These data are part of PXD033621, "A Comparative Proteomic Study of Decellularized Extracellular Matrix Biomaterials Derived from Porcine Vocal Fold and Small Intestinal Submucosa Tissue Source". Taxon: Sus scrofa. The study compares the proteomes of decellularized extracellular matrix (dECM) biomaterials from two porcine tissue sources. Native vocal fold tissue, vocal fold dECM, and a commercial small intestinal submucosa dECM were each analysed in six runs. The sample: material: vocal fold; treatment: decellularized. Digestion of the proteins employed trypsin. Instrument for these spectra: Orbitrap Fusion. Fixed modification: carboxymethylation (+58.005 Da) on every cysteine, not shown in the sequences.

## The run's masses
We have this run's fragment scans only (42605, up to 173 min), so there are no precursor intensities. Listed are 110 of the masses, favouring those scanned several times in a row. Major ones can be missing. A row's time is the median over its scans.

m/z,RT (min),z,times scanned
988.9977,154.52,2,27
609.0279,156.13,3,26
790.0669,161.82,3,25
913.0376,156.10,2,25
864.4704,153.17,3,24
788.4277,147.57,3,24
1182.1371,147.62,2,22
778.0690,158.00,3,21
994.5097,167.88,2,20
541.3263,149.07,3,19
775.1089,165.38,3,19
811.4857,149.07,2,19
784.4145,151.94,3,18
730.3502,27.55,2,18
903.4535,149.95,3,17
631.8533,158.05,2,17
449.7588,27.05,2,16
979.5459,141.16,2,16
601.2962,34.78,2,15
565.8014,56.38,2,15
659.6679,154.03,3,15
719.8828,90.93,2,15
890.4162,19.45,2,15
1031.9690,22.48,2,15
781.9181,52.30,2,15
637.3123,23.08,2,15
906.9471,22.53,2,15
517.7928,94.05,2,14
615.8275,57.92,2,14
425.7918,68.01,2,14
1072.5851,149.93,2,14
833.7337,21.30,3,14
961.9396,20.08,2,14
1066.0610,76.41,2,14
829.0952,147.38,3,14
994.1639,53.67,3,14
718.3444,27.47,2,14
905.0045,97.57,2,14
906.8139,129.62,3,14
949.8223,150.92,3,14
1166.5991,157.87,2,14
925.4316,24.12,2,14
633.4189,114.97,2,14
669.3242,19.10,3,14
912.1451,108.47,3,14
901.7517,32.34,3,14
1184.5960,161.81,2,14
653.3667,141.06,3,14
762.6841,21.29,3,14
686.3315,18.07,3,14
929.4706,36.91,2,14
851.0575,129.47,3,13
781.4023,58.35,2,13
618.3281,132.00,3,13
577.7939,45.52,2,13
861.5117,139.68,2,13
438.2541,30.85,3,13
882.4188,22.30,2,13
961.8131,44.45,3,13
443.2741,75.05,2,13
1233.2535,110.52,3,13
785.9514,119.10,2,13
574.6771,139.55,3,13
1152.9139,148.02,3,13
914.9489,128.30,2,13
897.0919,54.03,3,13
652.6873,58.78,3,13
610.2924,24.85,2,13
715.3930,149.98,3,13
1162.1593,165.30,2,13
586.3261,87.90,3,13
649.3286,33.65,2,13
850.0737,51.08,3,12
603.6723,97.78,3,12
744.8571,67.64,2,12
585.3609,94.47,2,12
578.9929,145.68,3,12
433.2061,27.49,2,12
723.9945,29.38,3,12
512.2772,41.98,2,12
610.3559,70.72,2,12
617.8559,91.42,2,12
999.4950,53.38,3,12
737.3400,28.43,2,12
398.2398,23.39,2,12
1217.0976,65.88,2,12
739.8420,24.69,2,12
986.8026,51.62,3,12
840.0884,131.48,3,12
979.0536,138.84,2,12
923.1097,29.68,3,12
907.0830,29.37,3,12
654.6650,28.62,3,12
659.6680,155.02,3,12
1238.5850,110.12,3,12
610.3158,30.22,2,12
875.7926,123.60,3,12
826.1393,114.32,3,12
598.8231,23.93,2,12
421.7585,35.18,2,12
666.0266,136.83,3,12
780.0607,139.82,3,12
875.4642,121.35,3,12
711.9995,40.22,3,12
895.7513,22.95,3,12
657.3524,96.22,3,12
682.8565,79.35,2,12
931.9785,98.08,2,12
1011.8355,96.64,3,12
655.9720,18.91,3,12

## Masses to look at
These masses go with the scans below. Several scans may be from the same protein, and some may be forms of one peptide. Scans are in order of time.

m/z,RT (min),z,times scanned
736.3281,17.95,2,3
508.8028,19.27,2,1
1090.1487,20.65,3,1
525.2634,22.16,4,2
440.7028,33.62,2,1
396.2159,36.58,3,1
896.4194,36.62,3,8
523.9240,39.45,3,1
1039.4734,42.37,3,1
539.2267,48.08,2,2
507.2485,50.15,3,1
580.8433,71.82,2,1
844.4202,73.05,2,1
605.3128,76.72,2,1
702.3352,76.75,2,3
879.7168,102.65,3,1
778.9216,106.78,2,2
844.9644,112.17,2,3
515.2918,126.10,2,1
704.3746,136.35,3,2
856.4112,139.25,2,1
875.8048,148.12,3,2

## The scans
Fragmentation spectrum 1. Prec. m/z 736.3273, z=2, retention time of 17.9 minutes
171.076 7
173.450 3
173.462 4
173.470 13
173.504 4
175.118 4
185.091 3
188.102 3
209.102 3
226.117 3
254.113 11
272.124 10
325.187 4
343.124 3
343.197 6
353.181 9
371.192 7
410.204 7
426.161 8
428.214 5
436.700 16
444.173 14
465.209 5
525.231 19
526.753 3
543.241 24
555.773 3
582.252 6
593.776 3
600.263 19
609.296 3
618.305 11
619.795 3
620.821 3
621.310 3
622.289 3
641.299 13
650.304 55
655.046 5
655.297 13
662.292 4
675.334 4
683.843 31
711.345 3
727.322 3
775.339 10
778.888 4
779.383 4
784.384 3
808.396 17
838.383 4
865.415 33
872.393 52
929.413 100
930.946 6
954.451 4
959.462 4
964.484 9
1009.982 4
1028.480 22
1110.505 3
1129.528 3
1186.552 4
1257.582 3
Top candidate: GDP[+15.9949]GTVGPP[+15.9949]GPM[+15.9949]GER, probability 65%; alternatively GDP[+15.9949]GTVGPP[+15.9949]GP[+15.9949]MGER, probability 25%
Too few site-determining ions to place the modification firmly.
Protein: Collagen type V alpha 2 chain (COL5A2, A0A8D0XNT6)
Fragment ions (first sequence): y9 929.413, y13^2+ 650.304, y8 872.393, y9-CH4SO 865.415, b6 543.241, y10 1028.480, b6-H2O 525.231, b7 600.263, y8-CH4SO 808.396, y8^2+ 436.700, b5 444.173, y13-H2O^2+ 641.299, internal P[+15.9949]GT-H2O 254.113, y13-CH4SO^2+ 618.305, y7 775.339, internal P[+15.9949]GT 272.124, y10-CH4SO 964.484, b5-H2O 426.161, internal P[+15.9949]GTV 371.192, internal P[+15.9949]G 171.076, b7-H2O 582.252, y9^2+ 465.209, internal P[+15.9949]GTVG 428.214, y6 662.292, y12 1186.552, y1 175.118, p-H2O^2+ 727.322, y7-CH4SO 711.345, y11 1129.528, b4 343.124, y12^2+ 593.776

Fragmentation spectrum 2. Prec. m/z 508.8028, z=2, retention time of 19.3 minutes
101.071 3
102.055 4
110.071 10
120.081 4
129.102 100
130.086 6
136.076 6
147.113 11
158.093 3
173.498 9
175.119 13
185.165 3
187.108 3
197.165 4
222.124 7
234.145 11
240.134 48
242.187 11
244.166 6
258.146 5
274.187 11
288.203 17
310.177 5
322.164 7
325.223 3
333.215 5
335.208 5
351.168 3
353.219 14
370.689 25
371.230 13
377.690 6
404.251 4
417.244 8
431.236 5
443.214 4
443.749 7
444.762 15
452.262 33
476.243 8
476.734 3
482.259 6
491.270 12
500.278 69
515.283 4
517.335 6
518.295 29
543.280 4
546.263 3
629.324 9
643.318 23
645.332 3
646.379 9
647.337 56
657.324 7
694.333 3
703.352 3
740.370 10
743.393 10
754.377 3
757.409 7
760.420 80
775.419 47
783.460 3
Top candidate: LKEELAVSK, probability 99%
Protein: B-cell receptor-associated protein (A0A480VNC1)
Fragment ions: y1-H2O 129.102, internal AVS-H2O 240.134, y7 775.419, y8^2+ 452.262, b3-H2O 353.219, b3 371.230, b2 242.187, y2 234.145, y1 147.113, y6 646.379, y7-H2O 757.409, y8-NH3^2+ 443.749, b4-H2O 482.259, y1-NH3 130.086, y5 517.335, internal AVS 258.146, y3 333.215, y4 404.251, internal EELA 443.214, imm E 102.055, b7 783.460

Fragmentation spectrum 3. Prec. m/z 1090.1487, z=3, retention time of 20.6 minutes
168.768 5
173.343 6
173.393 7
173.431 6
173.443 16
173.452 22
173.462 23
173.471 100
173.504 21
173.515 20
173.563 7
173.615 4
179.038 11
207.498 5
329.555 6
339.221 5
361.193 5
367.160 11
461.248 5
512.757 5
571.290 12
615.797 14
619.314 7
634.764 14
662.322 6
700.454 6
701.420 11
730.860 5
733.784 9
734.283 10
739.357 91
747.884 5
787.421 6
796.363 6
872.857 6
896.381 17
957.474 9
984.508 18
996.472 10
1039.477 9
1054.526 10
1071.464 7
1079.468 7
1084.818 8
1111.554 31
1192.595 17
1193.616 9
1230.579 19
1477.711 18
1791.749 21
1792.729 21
Top candidate: GPAGP[+15.9949]P[+15.9949]GGPGDKGDP[+15.9949]GEDGQPGPDGPP[+15.9949]GPAGTTGQR, probability 10%; alternatively GP[+15.9949]AGPP[+15.9949]GGPGDKGDP[+15.9949]GEDGQPGPDGPP[+15.9949]GPAGTTGQR, probability 10%; alternatively GPAGP[+15.9949]P[+15.9949]GGP[+15.9949]GDKGDPGEDGQPGPDGPP[+15.9949]GPAGTTGQR, probability 10%; alternatively GP[+15.9949]AGPP[+15.9949]GGP[+15.9949]GDKGDPGEDGQPGPDGPP[+15.9949]GPAGTTGQR, probability 10%
Too few site-determining ions to place the modification firmly.
Protein: Collagen type V alpha 2 chain (COL5A2, A0A8D0XNT6), if the peptide is right
Fragment ions (first sequence): y16^2+ 739.357, y12 1111.554, b20 1791.749, y16 1477.711, b20^2+ 896.381, internal PGPD 367.160, y11 1054.526, y10 957.474, b24^2+ 1079.468, y6 619.314, y14^2+ 662.322, y8 787.421, y4 461.248

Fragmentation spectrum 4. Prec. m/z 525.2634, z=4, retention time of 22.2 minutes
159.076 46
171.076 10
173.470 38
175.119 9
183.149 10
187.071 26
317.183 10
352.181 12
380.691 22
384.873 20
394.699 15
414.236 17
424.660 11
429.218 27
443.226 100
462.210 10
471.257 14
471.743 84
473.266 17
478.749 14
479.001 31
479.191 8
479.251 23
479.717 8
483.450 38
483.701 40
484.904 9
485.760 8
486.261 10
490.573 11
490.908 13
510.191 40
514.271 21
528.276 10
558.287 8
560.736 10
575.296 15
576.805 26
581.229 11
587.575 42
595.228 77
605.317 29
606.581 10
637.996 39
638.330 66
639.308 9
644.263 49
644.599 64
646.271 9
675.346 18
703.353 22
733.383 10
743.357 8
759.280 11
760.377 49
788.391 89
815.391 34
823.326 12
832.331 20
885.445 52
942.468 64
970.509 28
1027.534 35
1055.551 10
Top candidate: GEP[+15.9949]GPHGIQGPIGPP[+15.9949]GEEGKR, probability 35%
Protein: Collagen type V alpha 2 chain (COL5A2, A0A8D0XNT6), if the peptide is right
Fragment ions: y8^2+ 443.226, y7 788.391, y19^3+ M+1 638.330, y9 942.468, y8 885.445, a2 159.076, y19^3+ 637.996, y19^4+ M+1 479.001, y12^2+ 605.317, y11^2+ 576.805, b2 187.071, y19^4+ M+2 479.251, b15-H2O^2+ 703.353, y11^3+ 384.873, y6 675.346, y7^2+ 394.699, internal P[+15.9949]GPHGI 575.296, y19^4+ 478.749, y10 1055.551, y10^2+ 528.276, internal P[+15.9949]GPHG 462.210, y1 175.119, b8-H2O 743.357

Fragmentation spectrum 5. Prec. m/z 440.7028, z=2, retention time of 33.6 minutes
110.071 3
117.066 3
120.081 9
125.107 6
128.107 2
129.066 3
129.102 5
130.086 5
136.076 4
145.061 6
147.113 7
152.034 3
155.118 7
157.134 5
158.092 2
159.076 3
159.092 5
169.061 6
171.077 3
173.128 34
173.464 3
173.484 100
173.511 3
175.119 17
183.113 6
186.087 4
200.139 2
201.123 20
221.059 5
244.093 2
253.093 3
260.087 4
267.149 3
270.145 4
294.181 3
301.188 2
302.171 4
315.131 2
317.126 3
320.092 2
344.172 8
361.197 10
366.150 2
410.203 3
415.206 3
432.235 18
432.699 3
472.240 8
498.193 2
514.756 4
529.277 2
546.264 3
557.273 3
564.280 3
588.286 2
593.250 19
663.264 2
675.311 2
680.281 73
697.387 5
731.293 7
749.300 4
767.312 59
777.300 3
Top candidate: LSSCAWR, probability 99%
Protein: Proteoglycan 3 (A0A480R359)
Fragment ions: y5 680.281, y6 767.312, a2 173.128, b2 201.123, y4 593.250, y3 432.235, y1 175.119, y2 361.197, y2-NH3 344.172, b2-H2O 183.113, imm W 159.092, y6-H2O 749.300, b3-H2O 270.145, y3-NH3 415.206, y1-NH3 158.092, internal SCA 320.092

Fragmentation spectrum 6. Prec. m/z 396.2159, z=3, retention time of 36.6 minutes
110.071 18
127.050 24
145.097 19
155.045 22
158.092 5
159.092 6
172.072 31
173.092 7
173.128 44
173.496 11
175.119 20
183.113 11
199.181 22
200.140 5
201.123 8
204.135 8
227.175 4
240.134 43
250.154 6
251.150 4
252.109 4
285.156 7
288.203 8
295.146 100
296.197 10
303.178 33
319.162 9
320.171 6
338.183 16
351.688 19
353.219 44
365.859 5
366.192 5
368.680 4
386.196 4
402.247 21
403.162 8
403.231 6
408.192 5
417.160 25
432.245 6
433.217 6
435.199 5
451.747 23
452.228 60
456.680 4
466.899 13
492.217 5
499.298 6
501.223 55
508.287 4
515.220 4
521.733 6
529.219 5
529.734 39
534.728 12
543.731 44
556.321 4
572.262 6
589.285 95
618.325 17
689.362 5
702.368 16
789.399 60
Top candidate: GNLISIHNYR, probability 99%
Protein: Proteoglycan 3 (A0A480R359)
Fragment ions: y4^2+ 295.146, y4 589.285, y6 789.399, y3 452.228, internal IS-CO 173.128, b2 172.072, y7^2+ 451.747, b2-NH3 155.045, internal LI-CO 199.181, y1 175.119, y5^2+ 351.688, imm H 110.071, y2 338.183, y5 702.368, internal IS-H2O 183.113, internal IS 201.123, b3 285.156, y2-H2O 320.171, y4-NH3 572.262, y3-NH3 435.199, y1-NH3 158.092, internal HN 252.109, y8^2+ 508.287, y6-H2O^2+ 386.196, internal IH 251.150, internal LI 227.175

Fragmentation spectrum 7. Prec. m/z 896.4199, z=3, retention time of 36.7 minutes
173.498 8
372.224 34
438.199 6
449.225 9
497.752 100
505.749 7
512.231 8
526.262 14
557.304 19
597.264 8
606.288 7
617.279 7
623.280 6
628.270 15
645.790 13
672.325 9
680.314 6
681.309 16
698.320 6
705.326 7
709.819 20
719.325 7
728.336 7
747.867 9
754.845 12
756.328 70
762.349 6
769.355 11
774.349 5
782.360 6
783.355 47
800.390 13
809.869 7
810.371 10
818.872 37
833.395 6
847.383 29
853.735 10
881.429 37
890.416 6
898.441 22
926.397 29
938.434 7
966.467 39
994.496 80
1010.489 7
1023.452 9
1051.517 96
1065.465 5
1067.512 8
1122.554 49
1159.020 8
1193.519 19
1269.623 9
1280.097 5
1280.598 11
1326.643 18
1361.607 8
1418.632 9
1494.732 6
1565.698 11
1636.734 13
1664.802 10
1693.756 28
Top candidate: DVMVGLMYPPPSYDAHELWHAMK, probability 60%
Protein: Annexin A10 (A0A8D0JM90), if the peptide is right
Fragment ions: y8 1051.517, y9 1122.554, y8^2+ 526.262, b15 1636.734, b14 1565.698, y5 672.325, y7-NH3^2+ 449.225, b7-H2O 728.336, p-H2O^3+ 890.416

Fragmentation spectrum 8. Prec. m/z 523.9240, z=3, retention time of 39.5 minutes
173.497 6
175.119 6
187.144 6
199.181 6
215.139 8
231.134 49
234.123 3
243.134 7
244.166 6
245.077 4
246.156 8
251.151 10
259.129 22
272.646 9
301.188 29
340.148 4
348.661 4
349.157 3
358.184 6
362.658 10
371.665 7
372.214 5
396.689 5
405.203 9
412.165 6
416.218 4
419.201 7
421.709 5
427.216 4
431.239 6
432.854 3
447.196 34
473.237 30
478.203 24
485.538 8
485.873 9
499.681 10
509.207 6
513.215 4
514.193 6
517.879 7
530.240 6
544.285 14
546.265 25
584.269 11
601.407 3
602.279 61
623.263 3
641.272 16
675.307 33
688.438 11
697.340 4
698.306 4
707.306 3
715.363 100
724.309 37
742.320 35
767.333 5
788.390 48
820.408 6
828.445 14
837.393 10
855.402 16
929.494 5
Top candidate: IHCTQTLLEGDGPK, probability 99%
Protein: Cellular retinoic acid-binding protein 1 (A0A480NQ58)
Fragment ions: y7 715.363, y6 602.279, b6-H2O 724.309, b6 742.320, y5 473.237, y3 301.188, b7 855.402, b5 641.272, y8 828.445, y6-H2O 584.269, b6-H2O^2+ 362.658, b7-H2O 837.393, b2 251.151, internal TL 215.139, b7-H2O^2+ 419.201, internal LE 243.134, b6^2+ 371.665, internal TL-CO 187.144, b3 412.165, y2 244.166, y7^2+ 358.184, y9 929.494, b4 513.215, y4 416.218, b5-H2O 623.263

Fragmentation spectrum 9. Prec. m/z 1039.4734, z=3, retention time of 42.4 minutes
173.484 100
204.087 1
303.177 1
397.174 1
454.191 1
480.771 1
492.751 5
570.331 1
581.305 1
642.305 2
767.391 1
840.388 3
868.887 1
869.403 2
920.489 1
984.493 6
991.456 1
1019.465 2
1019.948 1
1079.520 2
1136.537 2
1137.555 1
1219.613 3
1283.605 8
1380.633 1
Top candidate: GPQGLQGQQGGAGPM[+15.9949]GPP[+15.9949]GEP[+15.9949]GEP[+15.9949]GP[+15.9949]MGPIGAR, probability 30%
Protein: Collagen type V alpha 2 chain (COL5A2, A0A8D0XNT6), if the peptide is right
Fragment ions: y13 1283.605, y10 984.493, y10^2+ 492.751, y17^2+ 840.388, y13^2+ 642.305, y21^2+ 1019.465, b12 1079.520, b13 1136.537, internal PP[+15.9949]GE 397.174, y18^2+ 868.887, b15 1380.633, b11-NH3 991.456, y3 303.177, y6 570.331, b6 581.305

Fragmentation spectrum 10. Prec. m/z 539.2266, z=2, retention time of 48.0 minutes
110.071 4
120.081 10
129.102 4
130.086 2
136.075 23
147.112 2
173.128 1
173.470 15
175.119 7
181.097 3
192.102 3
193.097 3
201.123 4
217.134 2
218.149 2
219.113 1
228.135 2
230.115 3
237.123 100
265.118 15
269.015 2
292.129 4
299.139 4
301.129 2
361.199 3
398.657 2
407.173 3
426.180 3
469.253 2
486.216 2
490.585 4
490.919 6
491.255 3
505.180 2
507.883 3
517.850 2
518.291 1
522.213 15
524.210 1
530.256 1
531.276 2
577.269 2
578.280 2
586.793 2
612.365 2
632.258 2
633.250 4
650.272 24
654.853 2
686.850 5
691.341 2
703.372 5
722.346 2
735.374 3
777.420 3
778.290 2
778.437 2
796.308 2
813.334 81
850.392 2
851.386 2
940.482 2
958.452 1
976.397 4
Top candidate: TYYQCWR, probability 99%
Protein: CD59 glycoprotein (CD59, O62680)
Fragment ions: a2 237.123, y5 813.334, y4 650.272, imm Y 136.075, b2 265.118, y3 522.213, y1 175.119, y4-NH3 633.250, y6 976.397, internal YQ 292.129, y5^2+ 407.173, y2 361.199, y5-NH3 796.308, y4-H2O 632.258, y5-NH3^2+ 398.657

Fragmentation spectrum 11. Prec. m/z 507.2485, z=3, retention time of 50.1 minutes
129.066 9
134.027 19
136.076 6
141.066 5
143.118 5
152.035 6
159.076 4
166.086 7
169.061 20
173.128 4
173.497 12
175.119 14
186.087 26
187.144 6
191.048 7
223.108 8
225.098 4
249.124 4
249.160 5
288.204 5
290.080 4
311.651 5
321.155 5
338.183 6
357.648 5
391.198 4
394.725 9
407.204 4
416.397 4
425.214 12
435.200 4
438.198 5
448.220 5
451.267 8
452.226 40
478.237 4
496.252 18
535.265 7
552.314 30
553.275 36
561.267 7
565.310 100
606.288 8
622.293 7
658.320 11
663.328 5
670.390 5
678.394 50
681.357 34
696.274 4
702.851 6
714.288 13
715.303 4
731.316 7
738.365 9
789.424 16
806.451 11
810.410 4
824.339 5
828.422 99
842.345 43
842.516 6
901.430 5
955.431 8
Top candidate: HSSLAGCQIINYR, probability 99%
Protein: Clathrin heavy chain (CLTC, A0A8D1AA85)
Fragment ions: y4 565.310, y5 678.394, b8 842.345, y3 452.226, b6 553.275, b5 496.252, y6-NH3 789.424, y1 175.119, b7 714.288, b4 425.214, y6 806.451, internal AG 129.066, b9 955.431, b6-H2O 535.265, y2 338.183, imm Y 136.076, b7^2+ 357.648, y2-NH3 321.155, b8-H2O 824.339, b2 225.098, internal CQ 290.080, y3-NH3 435.200, b5-H2O 478.237, b7-H2O 696.274, b4-H2O 407.204, internal INY 391.198

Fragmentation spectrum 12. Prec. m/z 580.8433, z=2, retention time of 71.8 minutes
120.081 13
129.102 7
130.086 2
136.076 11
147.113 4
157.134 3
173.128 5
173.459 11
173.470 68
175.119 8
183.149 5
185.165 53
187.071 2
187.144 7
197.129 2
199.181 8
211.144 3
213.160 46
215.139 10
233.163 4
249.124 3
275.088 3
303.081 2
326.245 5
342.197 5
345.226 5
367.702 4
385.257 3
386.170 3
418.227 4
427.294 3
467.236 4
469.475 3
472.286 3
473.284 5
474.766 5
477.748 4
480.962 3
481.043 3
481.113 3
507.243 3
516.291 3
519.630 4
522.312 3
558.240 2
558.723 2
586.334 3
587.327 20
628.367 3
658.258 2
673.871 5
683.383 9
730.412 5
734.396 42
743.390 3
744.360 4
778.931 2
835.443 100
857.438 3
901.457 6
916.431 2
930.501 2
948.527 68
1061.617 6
Top candidate: VLITFNQGLR, probability 99%
Protein: Acetyl-coenzyme A synthetase (A0A480WRN0)
Fragment ions: y7 835.443, y8 948.527, a2 185.165, b2 213.160, y6 734.396, y5 587.327, imm F 120.081, internal IT 215.139, y1 175.119, internal IT-CO 187.144, y9 1061.617, y8^2+ 474.766, b3 326.245, y4 473.284, y3 345.226, y7^2+ 418.227, y6^2+ 367.702, internal TF 249.124, b4 427.294, internal IT-H2O 197.129

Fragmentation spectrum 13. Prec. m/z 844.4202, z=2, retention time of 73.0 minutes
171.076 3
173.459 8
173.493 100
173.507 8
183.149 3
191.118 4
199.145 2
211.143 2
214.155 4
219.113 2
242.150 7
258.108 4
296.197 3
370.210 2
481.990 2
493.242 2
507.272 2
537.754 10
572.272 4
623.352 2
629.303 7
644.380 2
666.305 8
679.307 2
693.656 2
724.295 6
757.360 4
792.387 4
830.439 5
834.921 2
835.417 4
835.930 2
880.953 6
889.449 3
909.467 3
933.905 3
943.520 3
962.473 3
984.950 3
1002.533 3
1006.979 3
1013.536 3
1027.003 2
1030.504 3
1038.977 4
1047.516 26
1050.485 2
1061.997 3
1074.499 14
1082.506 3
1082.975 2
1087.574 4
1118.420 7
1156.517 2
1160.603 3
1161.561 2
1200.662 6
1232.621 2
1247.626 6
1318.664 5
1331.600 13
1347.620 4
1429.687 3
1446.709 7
Top candidate: QIVDCQLADVNNIGK, probability 90%
Protein: Cytosol aminopeptidase (LAP3, P28839)
Fragment ions: b2 242.150, y8 830.439, a2 214.155, y12 1347.620, p-H2O^2+ 835.417, y9 943.520, y6 644.380
Probably mixed in: LQQASLPLLSNTNCK, charge 2, m/z 844.44; its peaks: b3 370.210, y6 724.295, y9 1047.516, y10 1160.603, y11 1247.626, y12 1318.664

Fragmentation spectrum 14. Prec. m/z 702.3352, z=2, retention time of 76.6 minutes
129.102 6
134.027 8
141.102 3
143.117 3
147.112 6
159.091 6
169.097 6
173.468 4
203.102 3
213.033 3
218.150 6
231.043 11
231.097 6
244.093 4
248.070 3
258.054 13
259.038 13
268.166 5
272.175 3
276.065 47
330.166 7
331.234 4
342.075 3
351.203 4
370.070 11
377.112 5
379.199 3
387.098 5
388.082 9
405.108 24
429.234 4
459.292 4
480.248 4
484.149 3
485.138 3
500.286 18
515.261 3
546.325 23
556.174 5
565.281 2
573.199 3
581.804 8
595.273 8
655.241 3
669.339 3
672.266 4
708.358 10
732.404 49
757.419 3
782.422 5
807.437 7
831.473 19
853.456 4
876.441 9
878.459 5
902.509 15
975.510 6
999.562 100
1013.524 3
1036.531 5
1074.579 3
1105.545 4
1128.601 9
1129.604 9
Top candidate: CNEPAVWSQLAK, probability 99%
Protein: Clathrin heavy chain (CLTC, A0A8D1AA85)
Fragment ions: y9 999.562, y6 732.404, b2 276.065, b3 405.108, y5 546.325, y7 831.473, y9^2+ 500.286, y8 902.509, b2-NH3 259.038, b2-H2O 258.054, b3-NH3 388.082, y10 M+1 1129.604, y10 1128.601, a1 134.027, y2 218.150, y1-H2O 129.102, imm W 159.091, internal PA 169.097, y1 147.112, b5-NH3 556.174, b3-H2O 387.098, a3 377.112, internal PAV 268.166, y4 459.292, y3 331.234, b6 672.266, internal NE 244.093, internal PA-CO 141.102, b4-NH3 485.138, b5 573.199, b6-NH3 655.241, a2 248.070, internal PAVWSQ 669.339, b4-H2O 484.149, internal WSQL 515.261

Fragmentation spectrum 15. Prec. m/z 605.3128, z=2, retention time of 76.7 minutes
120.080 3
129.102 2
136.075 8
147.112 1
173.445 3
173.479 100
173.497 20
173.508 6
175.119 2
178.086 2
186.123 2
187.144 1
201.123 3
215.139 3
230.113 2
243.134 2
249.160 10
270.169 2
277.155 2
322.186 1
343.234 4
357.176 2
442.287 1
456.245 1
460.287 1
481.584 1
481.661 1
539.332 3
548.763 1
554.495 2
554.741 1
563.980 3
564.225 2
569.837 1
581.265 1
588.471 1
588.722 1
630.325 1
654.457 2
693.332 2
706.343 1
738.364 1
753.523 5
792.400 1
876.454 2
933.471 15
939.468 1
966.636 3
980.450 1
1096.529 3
Top candidate: IYGGLDMLAEK, probability 99%
Protein: Acidic leucine-rich nuclear phosphoprotein 32 family member (A0A8D0T8X4)
Fragment ions: y9 933.471, a2 249.160, imm Y 136.075, y10 1096.529, y1-H2O 129.102, y8 876.454, b2 277.155, y10^2+ 548.763, y1 147.112, y6 706.343
Probably mixed in: IENVVLVVPVK, charge 2, m/z 604.88; its peaks: b2 243.134, y3 343.234, b3 357.176, b4 456.245, y6 654.457, y7 753.523, y9 966.636

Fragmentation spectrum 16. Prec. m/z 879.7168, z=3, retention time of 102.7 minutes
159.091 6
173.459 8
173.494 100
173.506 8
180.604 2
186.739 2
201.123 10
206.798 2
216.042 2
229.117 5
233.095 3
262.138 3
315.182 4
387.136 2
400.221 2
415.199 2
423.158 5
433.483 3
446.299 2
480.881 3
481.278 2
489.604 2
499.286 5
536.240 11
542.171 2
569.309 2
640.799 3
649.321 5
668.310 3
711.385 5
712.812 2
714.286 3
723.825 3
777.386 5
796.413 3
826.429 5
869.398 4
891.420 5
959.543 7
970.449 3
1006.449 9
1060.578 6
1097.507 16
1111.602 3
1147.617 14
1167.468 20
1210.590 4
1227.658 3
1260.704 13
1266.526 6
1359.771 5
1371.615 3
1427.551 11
Top candidate: DIWKPAPCQICVCDNGAILCDK, probability 99%
Protein: Collagen type V alpha 2 chain (COL5A2, A0A8D0XNT6)
Fragment ions: y10 1167.468, b9 1097.507, y4 536.240, y12 1427.551, a2 201.123, y9 1006.449, y11 1266.526, imm W 159.091, y5 649.321, b6 711.385, y8 891.420, b2 229.117, y3 423.158, y7 777.386, b10 1210.590, b11 1371.615, y2 262.138, internal PAPCQI 668.310, y12^2+ 714.286, internal PCQ 387.136, b3 415.199

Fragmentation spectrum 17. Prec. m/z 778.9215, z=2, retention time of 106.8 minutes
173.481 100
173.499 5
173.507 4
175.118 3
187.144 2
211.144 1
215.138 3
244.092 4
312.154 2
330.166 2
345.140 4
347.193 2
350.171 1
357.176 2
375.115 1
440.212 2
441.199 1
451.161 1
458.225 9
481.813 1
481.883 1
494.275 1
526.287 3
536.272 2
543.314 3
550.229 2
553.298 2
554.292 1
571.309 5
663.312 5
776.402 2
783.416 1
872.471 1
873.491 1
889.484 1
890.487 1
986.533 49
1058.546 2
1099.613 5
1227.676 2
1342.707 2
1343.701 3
Top candidate: LTDQLPLIIVCDR, probability 99%
Protein: Clathrin heavy chain (CLTC, A0A8D1AA85)
Fragment ions: y8 986.533, b4 458.225, b5 571.309, y5 663.312, y9 1099.613, internal TDQ 345.140, internal DQ 244.092, a5 543.314, y11 M+1 1343.701, y1 175.118, b2 215.138, y4 550.229, y11 1342.707, y6 776.402, a2 187.144, b5-H2O 553.298, internal DQL 357.176, b3-H2O 312.154, b3 330.166, b4-H2O 440.212, y10 1227.676, y7 M+1 890.487, y7 889.484, y3 451.161, b4-NH3 441.199, internal LP 211.144

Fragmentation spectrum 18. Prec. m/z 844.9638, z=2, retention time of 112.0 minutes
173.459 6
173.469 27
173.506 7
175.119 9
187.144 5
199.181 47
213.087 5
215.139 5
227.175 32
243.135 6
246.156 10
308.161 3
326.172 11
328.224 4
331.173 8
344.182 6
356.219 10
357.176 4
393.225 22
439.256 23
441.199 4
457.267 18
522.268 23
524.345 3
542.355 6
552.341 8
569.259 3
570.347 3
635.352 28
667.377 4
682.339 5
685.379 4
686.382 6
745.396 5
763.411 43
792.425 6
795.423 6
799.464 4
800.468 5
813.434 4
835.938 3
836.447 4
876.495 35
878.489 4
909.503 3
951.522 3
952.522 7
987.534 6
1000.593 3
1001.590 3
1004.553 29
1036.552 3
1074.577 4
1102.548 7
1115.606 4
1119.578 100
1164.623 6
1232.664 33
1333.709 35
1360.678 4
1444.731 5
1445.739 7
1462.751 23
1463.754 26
Top candidate: LLETIDQLQLEFAR, probability 99%
Protein: Alpha-actinin-3 (A0A4X1TK61)
Fragment ions: y9 1119.578, a2 199.181, y6 763.411, y11 1333.709, y7 876.495, y10 1232.664, b2 227.175, y8 1004.553, y5 635.352, y12 M+1 1463.754, y4 522.268, b4-H2O 439.256, y12 1462.751, y3 393.225, b4 457.267, internal LET-H2O 326.172, b3 356.219, y2 246.156, y1 175.119, b5-H2O 552.341, y12-NH3 1445.739, y9-NH3 1102.548, a5 542.355, internal LE 243.135, y8-NH3 987.534, internal LET 344.182, b7-H2O 795.423, internal TI 215.139, internal TI-CO 187.144, y6-H2O 745.396, y12-H2O 1444.731, b7 813.434, p-NH3^2+ 836.447, b6 685.379, a3 328.224, internal IDQ 357.176, b5 570.347, b8-NH3 909.503

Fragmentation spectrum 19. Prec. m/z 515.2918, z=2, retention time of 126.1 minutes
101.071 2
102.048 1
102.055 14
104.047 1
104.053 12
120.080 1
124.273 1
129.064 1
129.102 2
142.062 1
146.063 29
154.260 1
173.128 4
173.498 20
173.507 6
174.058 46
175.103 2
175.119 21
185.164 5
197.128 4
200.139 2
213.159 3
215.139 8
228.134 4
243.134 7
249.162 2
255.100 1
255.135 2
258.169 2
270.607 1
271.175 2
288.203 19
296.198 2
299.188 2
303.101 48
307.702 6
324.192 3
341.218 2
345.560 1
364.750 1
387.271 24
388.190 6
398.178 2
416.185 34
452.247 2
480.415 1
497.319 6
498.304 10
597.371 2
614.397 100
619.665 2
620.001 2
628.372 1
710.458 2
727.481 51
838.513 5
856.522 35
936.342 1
Top candidate: [+42.0106]-MELVQVLR, probability 99%
Protein: NADH dehydrogenase [ubiquinone] 1 alpha subcomplex subunit 12 (NDUFA12, A0A4X1SJF2)
Fragment ions: y5 614.397, y6 727.481, b2 303.101, b1 174.058, y7 856.522, b3 416.185, a1 146.063, y3 387.271, y1 175.119, y2 288.203, imm E 102.055, imm M 104.053, y4-NH3 498.304, internal EL-CO 215.139, internal EL 243.134, y5^2+ 307.702, y4-H2O 497.319, a3 388.190, y7-H2O 838.513, internal LV-CO 185.164, internal VQ 228.134, internal LV 213.159, y5-NH3 597.371, y6-NH3 710.458, internal LVQ 341.218, imm Q 101.071, b3-H2O 398.178, y2-NH3 271.175, y4^2+ 258.169, internal VQ-CO 200.139, y5-NH3^2+ 299.188

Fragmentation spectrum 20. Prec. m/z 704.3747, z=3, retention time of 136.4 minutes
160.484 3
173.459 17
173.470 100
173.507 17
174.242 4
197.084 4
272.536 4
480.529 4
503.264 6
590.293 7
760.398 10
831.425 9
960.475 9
Top candidate: AAAEAALAAVQALEAGLSAEQR, probability 60%
Protein: Carnosine synthase 1 (CARNS1, F1RUY9), if the peptide is right
Fragment ions: y7 760.398, y9 960.475, y8 831.425, y5 590.293, y4 503.264

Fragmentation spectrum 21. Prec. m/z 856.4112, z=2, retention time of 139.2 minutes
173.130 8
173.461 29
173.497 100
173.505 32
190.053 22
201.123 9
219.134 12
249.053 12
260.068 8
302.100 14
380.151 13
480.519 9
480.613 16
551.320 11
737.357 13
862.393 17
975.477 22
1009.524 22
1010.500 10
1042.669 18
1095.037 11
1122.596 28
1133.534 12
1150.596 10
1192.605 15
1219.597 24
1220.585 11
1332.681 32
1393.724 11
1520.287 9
Top candidate: LSSCAWRLPFICSI, probability 99%
Protein: Proteoglycan 3 (A0A480R359)
Fragment ions: b11 1332.681, b10 1219.597, b8 975.477, b7 862.393, y9 1192.605, y3 380.151, y6 737.357, y2 219.134, b2 201.123, a2 173.130

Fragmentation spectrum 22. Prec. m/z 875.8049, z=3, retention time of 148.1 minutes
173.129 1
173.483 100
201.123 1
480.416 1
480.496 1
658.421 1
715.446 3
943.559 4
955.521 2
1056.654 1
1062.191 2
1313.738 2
Top candidate: TVASPDVTLEEAVEQIDIGGVTLLR, probability 90%
Protein: Bifunctional purine biosynthesis protein ATIC (ATIC, A0A4X1UQT7)
Fragment ions: y9 943.559, y7 715.446, y12 1313.738, a2 173.129, y10 1056.654, b2 201.123, y6 658.421

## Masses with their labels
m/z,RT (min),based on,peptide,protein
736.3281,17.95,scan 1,GDP[+15.9949]GTVGPP[+15.9949]GPM[+15.9949]GER (site uncertain),COL5A2
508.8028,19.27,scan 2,LKEELAVSK,B-cell receptor-associated protein (A0A480VNC1)
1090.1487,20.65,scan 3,GPAGP[+15.9949]P[+15.9949]GGPGDKGDP[+15.9949]GEDGQPGPDGPP[+15.9949]GPAGTTGQR (only a guess),"COL5A2, if the peptide is right"
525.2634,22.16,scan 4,GEP[+15.9949]GPHGIQGPIGPP[+15.9949]GEEGKR (only a guess),"COL5A2, if the peptide is right"
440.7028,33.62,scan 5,LSSCAWR,Proteoglycan 3 (A0A480R359)
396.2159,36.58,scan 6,GNLISIHNYR,Proteoglycan 3 (A0A480R359)
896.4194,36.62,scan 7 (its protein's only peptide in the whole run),DVMVGLMYPPPSYDAHELWHAMK (uncertain),"Annexin A10 (A0A8D0JM90), if the peptide is right (rests on one peptide)"
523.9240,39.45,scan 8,IHCTQTLLEGDGPK,Cellular retinoic acid-binding protein 1 (A0A480NQ58)
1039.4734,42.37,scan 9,GPQGLQGQQGGAGPM[+15.9949]GPP[+15.9949]GEP[+15.9949]GEP[+15.9949]GP[+15.9949]MGPIGAR (only a guess),"COL5A2, if the peptide is right"
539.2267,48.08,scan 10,TYYQCWR,CD59
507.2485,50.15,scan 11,HSSLAGCQIINYR,CLTC
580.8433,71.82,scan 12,VLITFNQGLR,Acetyl-coenzyme A synthetase (A0A480WRN0)
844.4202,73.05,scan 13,QIVDCQLADVNNIGK,LAP3
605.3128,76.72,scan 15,IYGGLDMLAEK,Acidic leucine-rich nuclear phosphoprotein 32 family member (A0A8D0T8X4)
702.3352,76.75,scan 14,CNEPAVWSQLAK,CLTC
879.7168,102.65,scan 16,DIWKPAPCQICVCDNGAILCDK,COL5A2
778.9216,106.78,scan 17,LTDQLPLIIVCDR,CLTC
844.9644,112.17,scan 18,LLETIDQLQLEFAR,Alpha-actinin-3 (A0A4X1TK61)
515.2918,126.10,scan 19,[+42.0106]-MELVQVLR,NDUFA12
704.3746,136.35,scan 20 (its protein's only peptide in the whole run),AAAEAALAAVQALEAGLSAEQR (uncertain),"CARNS1, if the peptide is right (rests on one peptide)"
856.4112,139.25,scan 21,LSSCAWRLPFICSI,Proteoglycan 3 (A0A480R359)
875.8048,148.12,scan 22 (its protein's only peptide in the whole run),TVASPDVTLEEAVEQIDIGGVTLLR,ATIC (rests on one peptide)

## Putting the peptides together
- Scans 1 and 16: 2 peptides of Collagen type V alpha 2 chain (COL5A2, A0A8D0XNT6). These scans cover residues 52-73 and 507-521 of its 1499 residues. Scans 3, 4 and 9 may belong here too.
- Scans 5, 6 and 21: 3 peptides of Proteoglycan 3 (A0A480R359). These scans cover residues 133-142 and 211-224 of its 224 residues.
- Scans 11, 14 and 17: 3 peptides of Clathrin heavy chain (CLTC, A0A8D1AA85). These scans cover residues 145-157, 768-780 and 1102-1113 of its 1688 residues.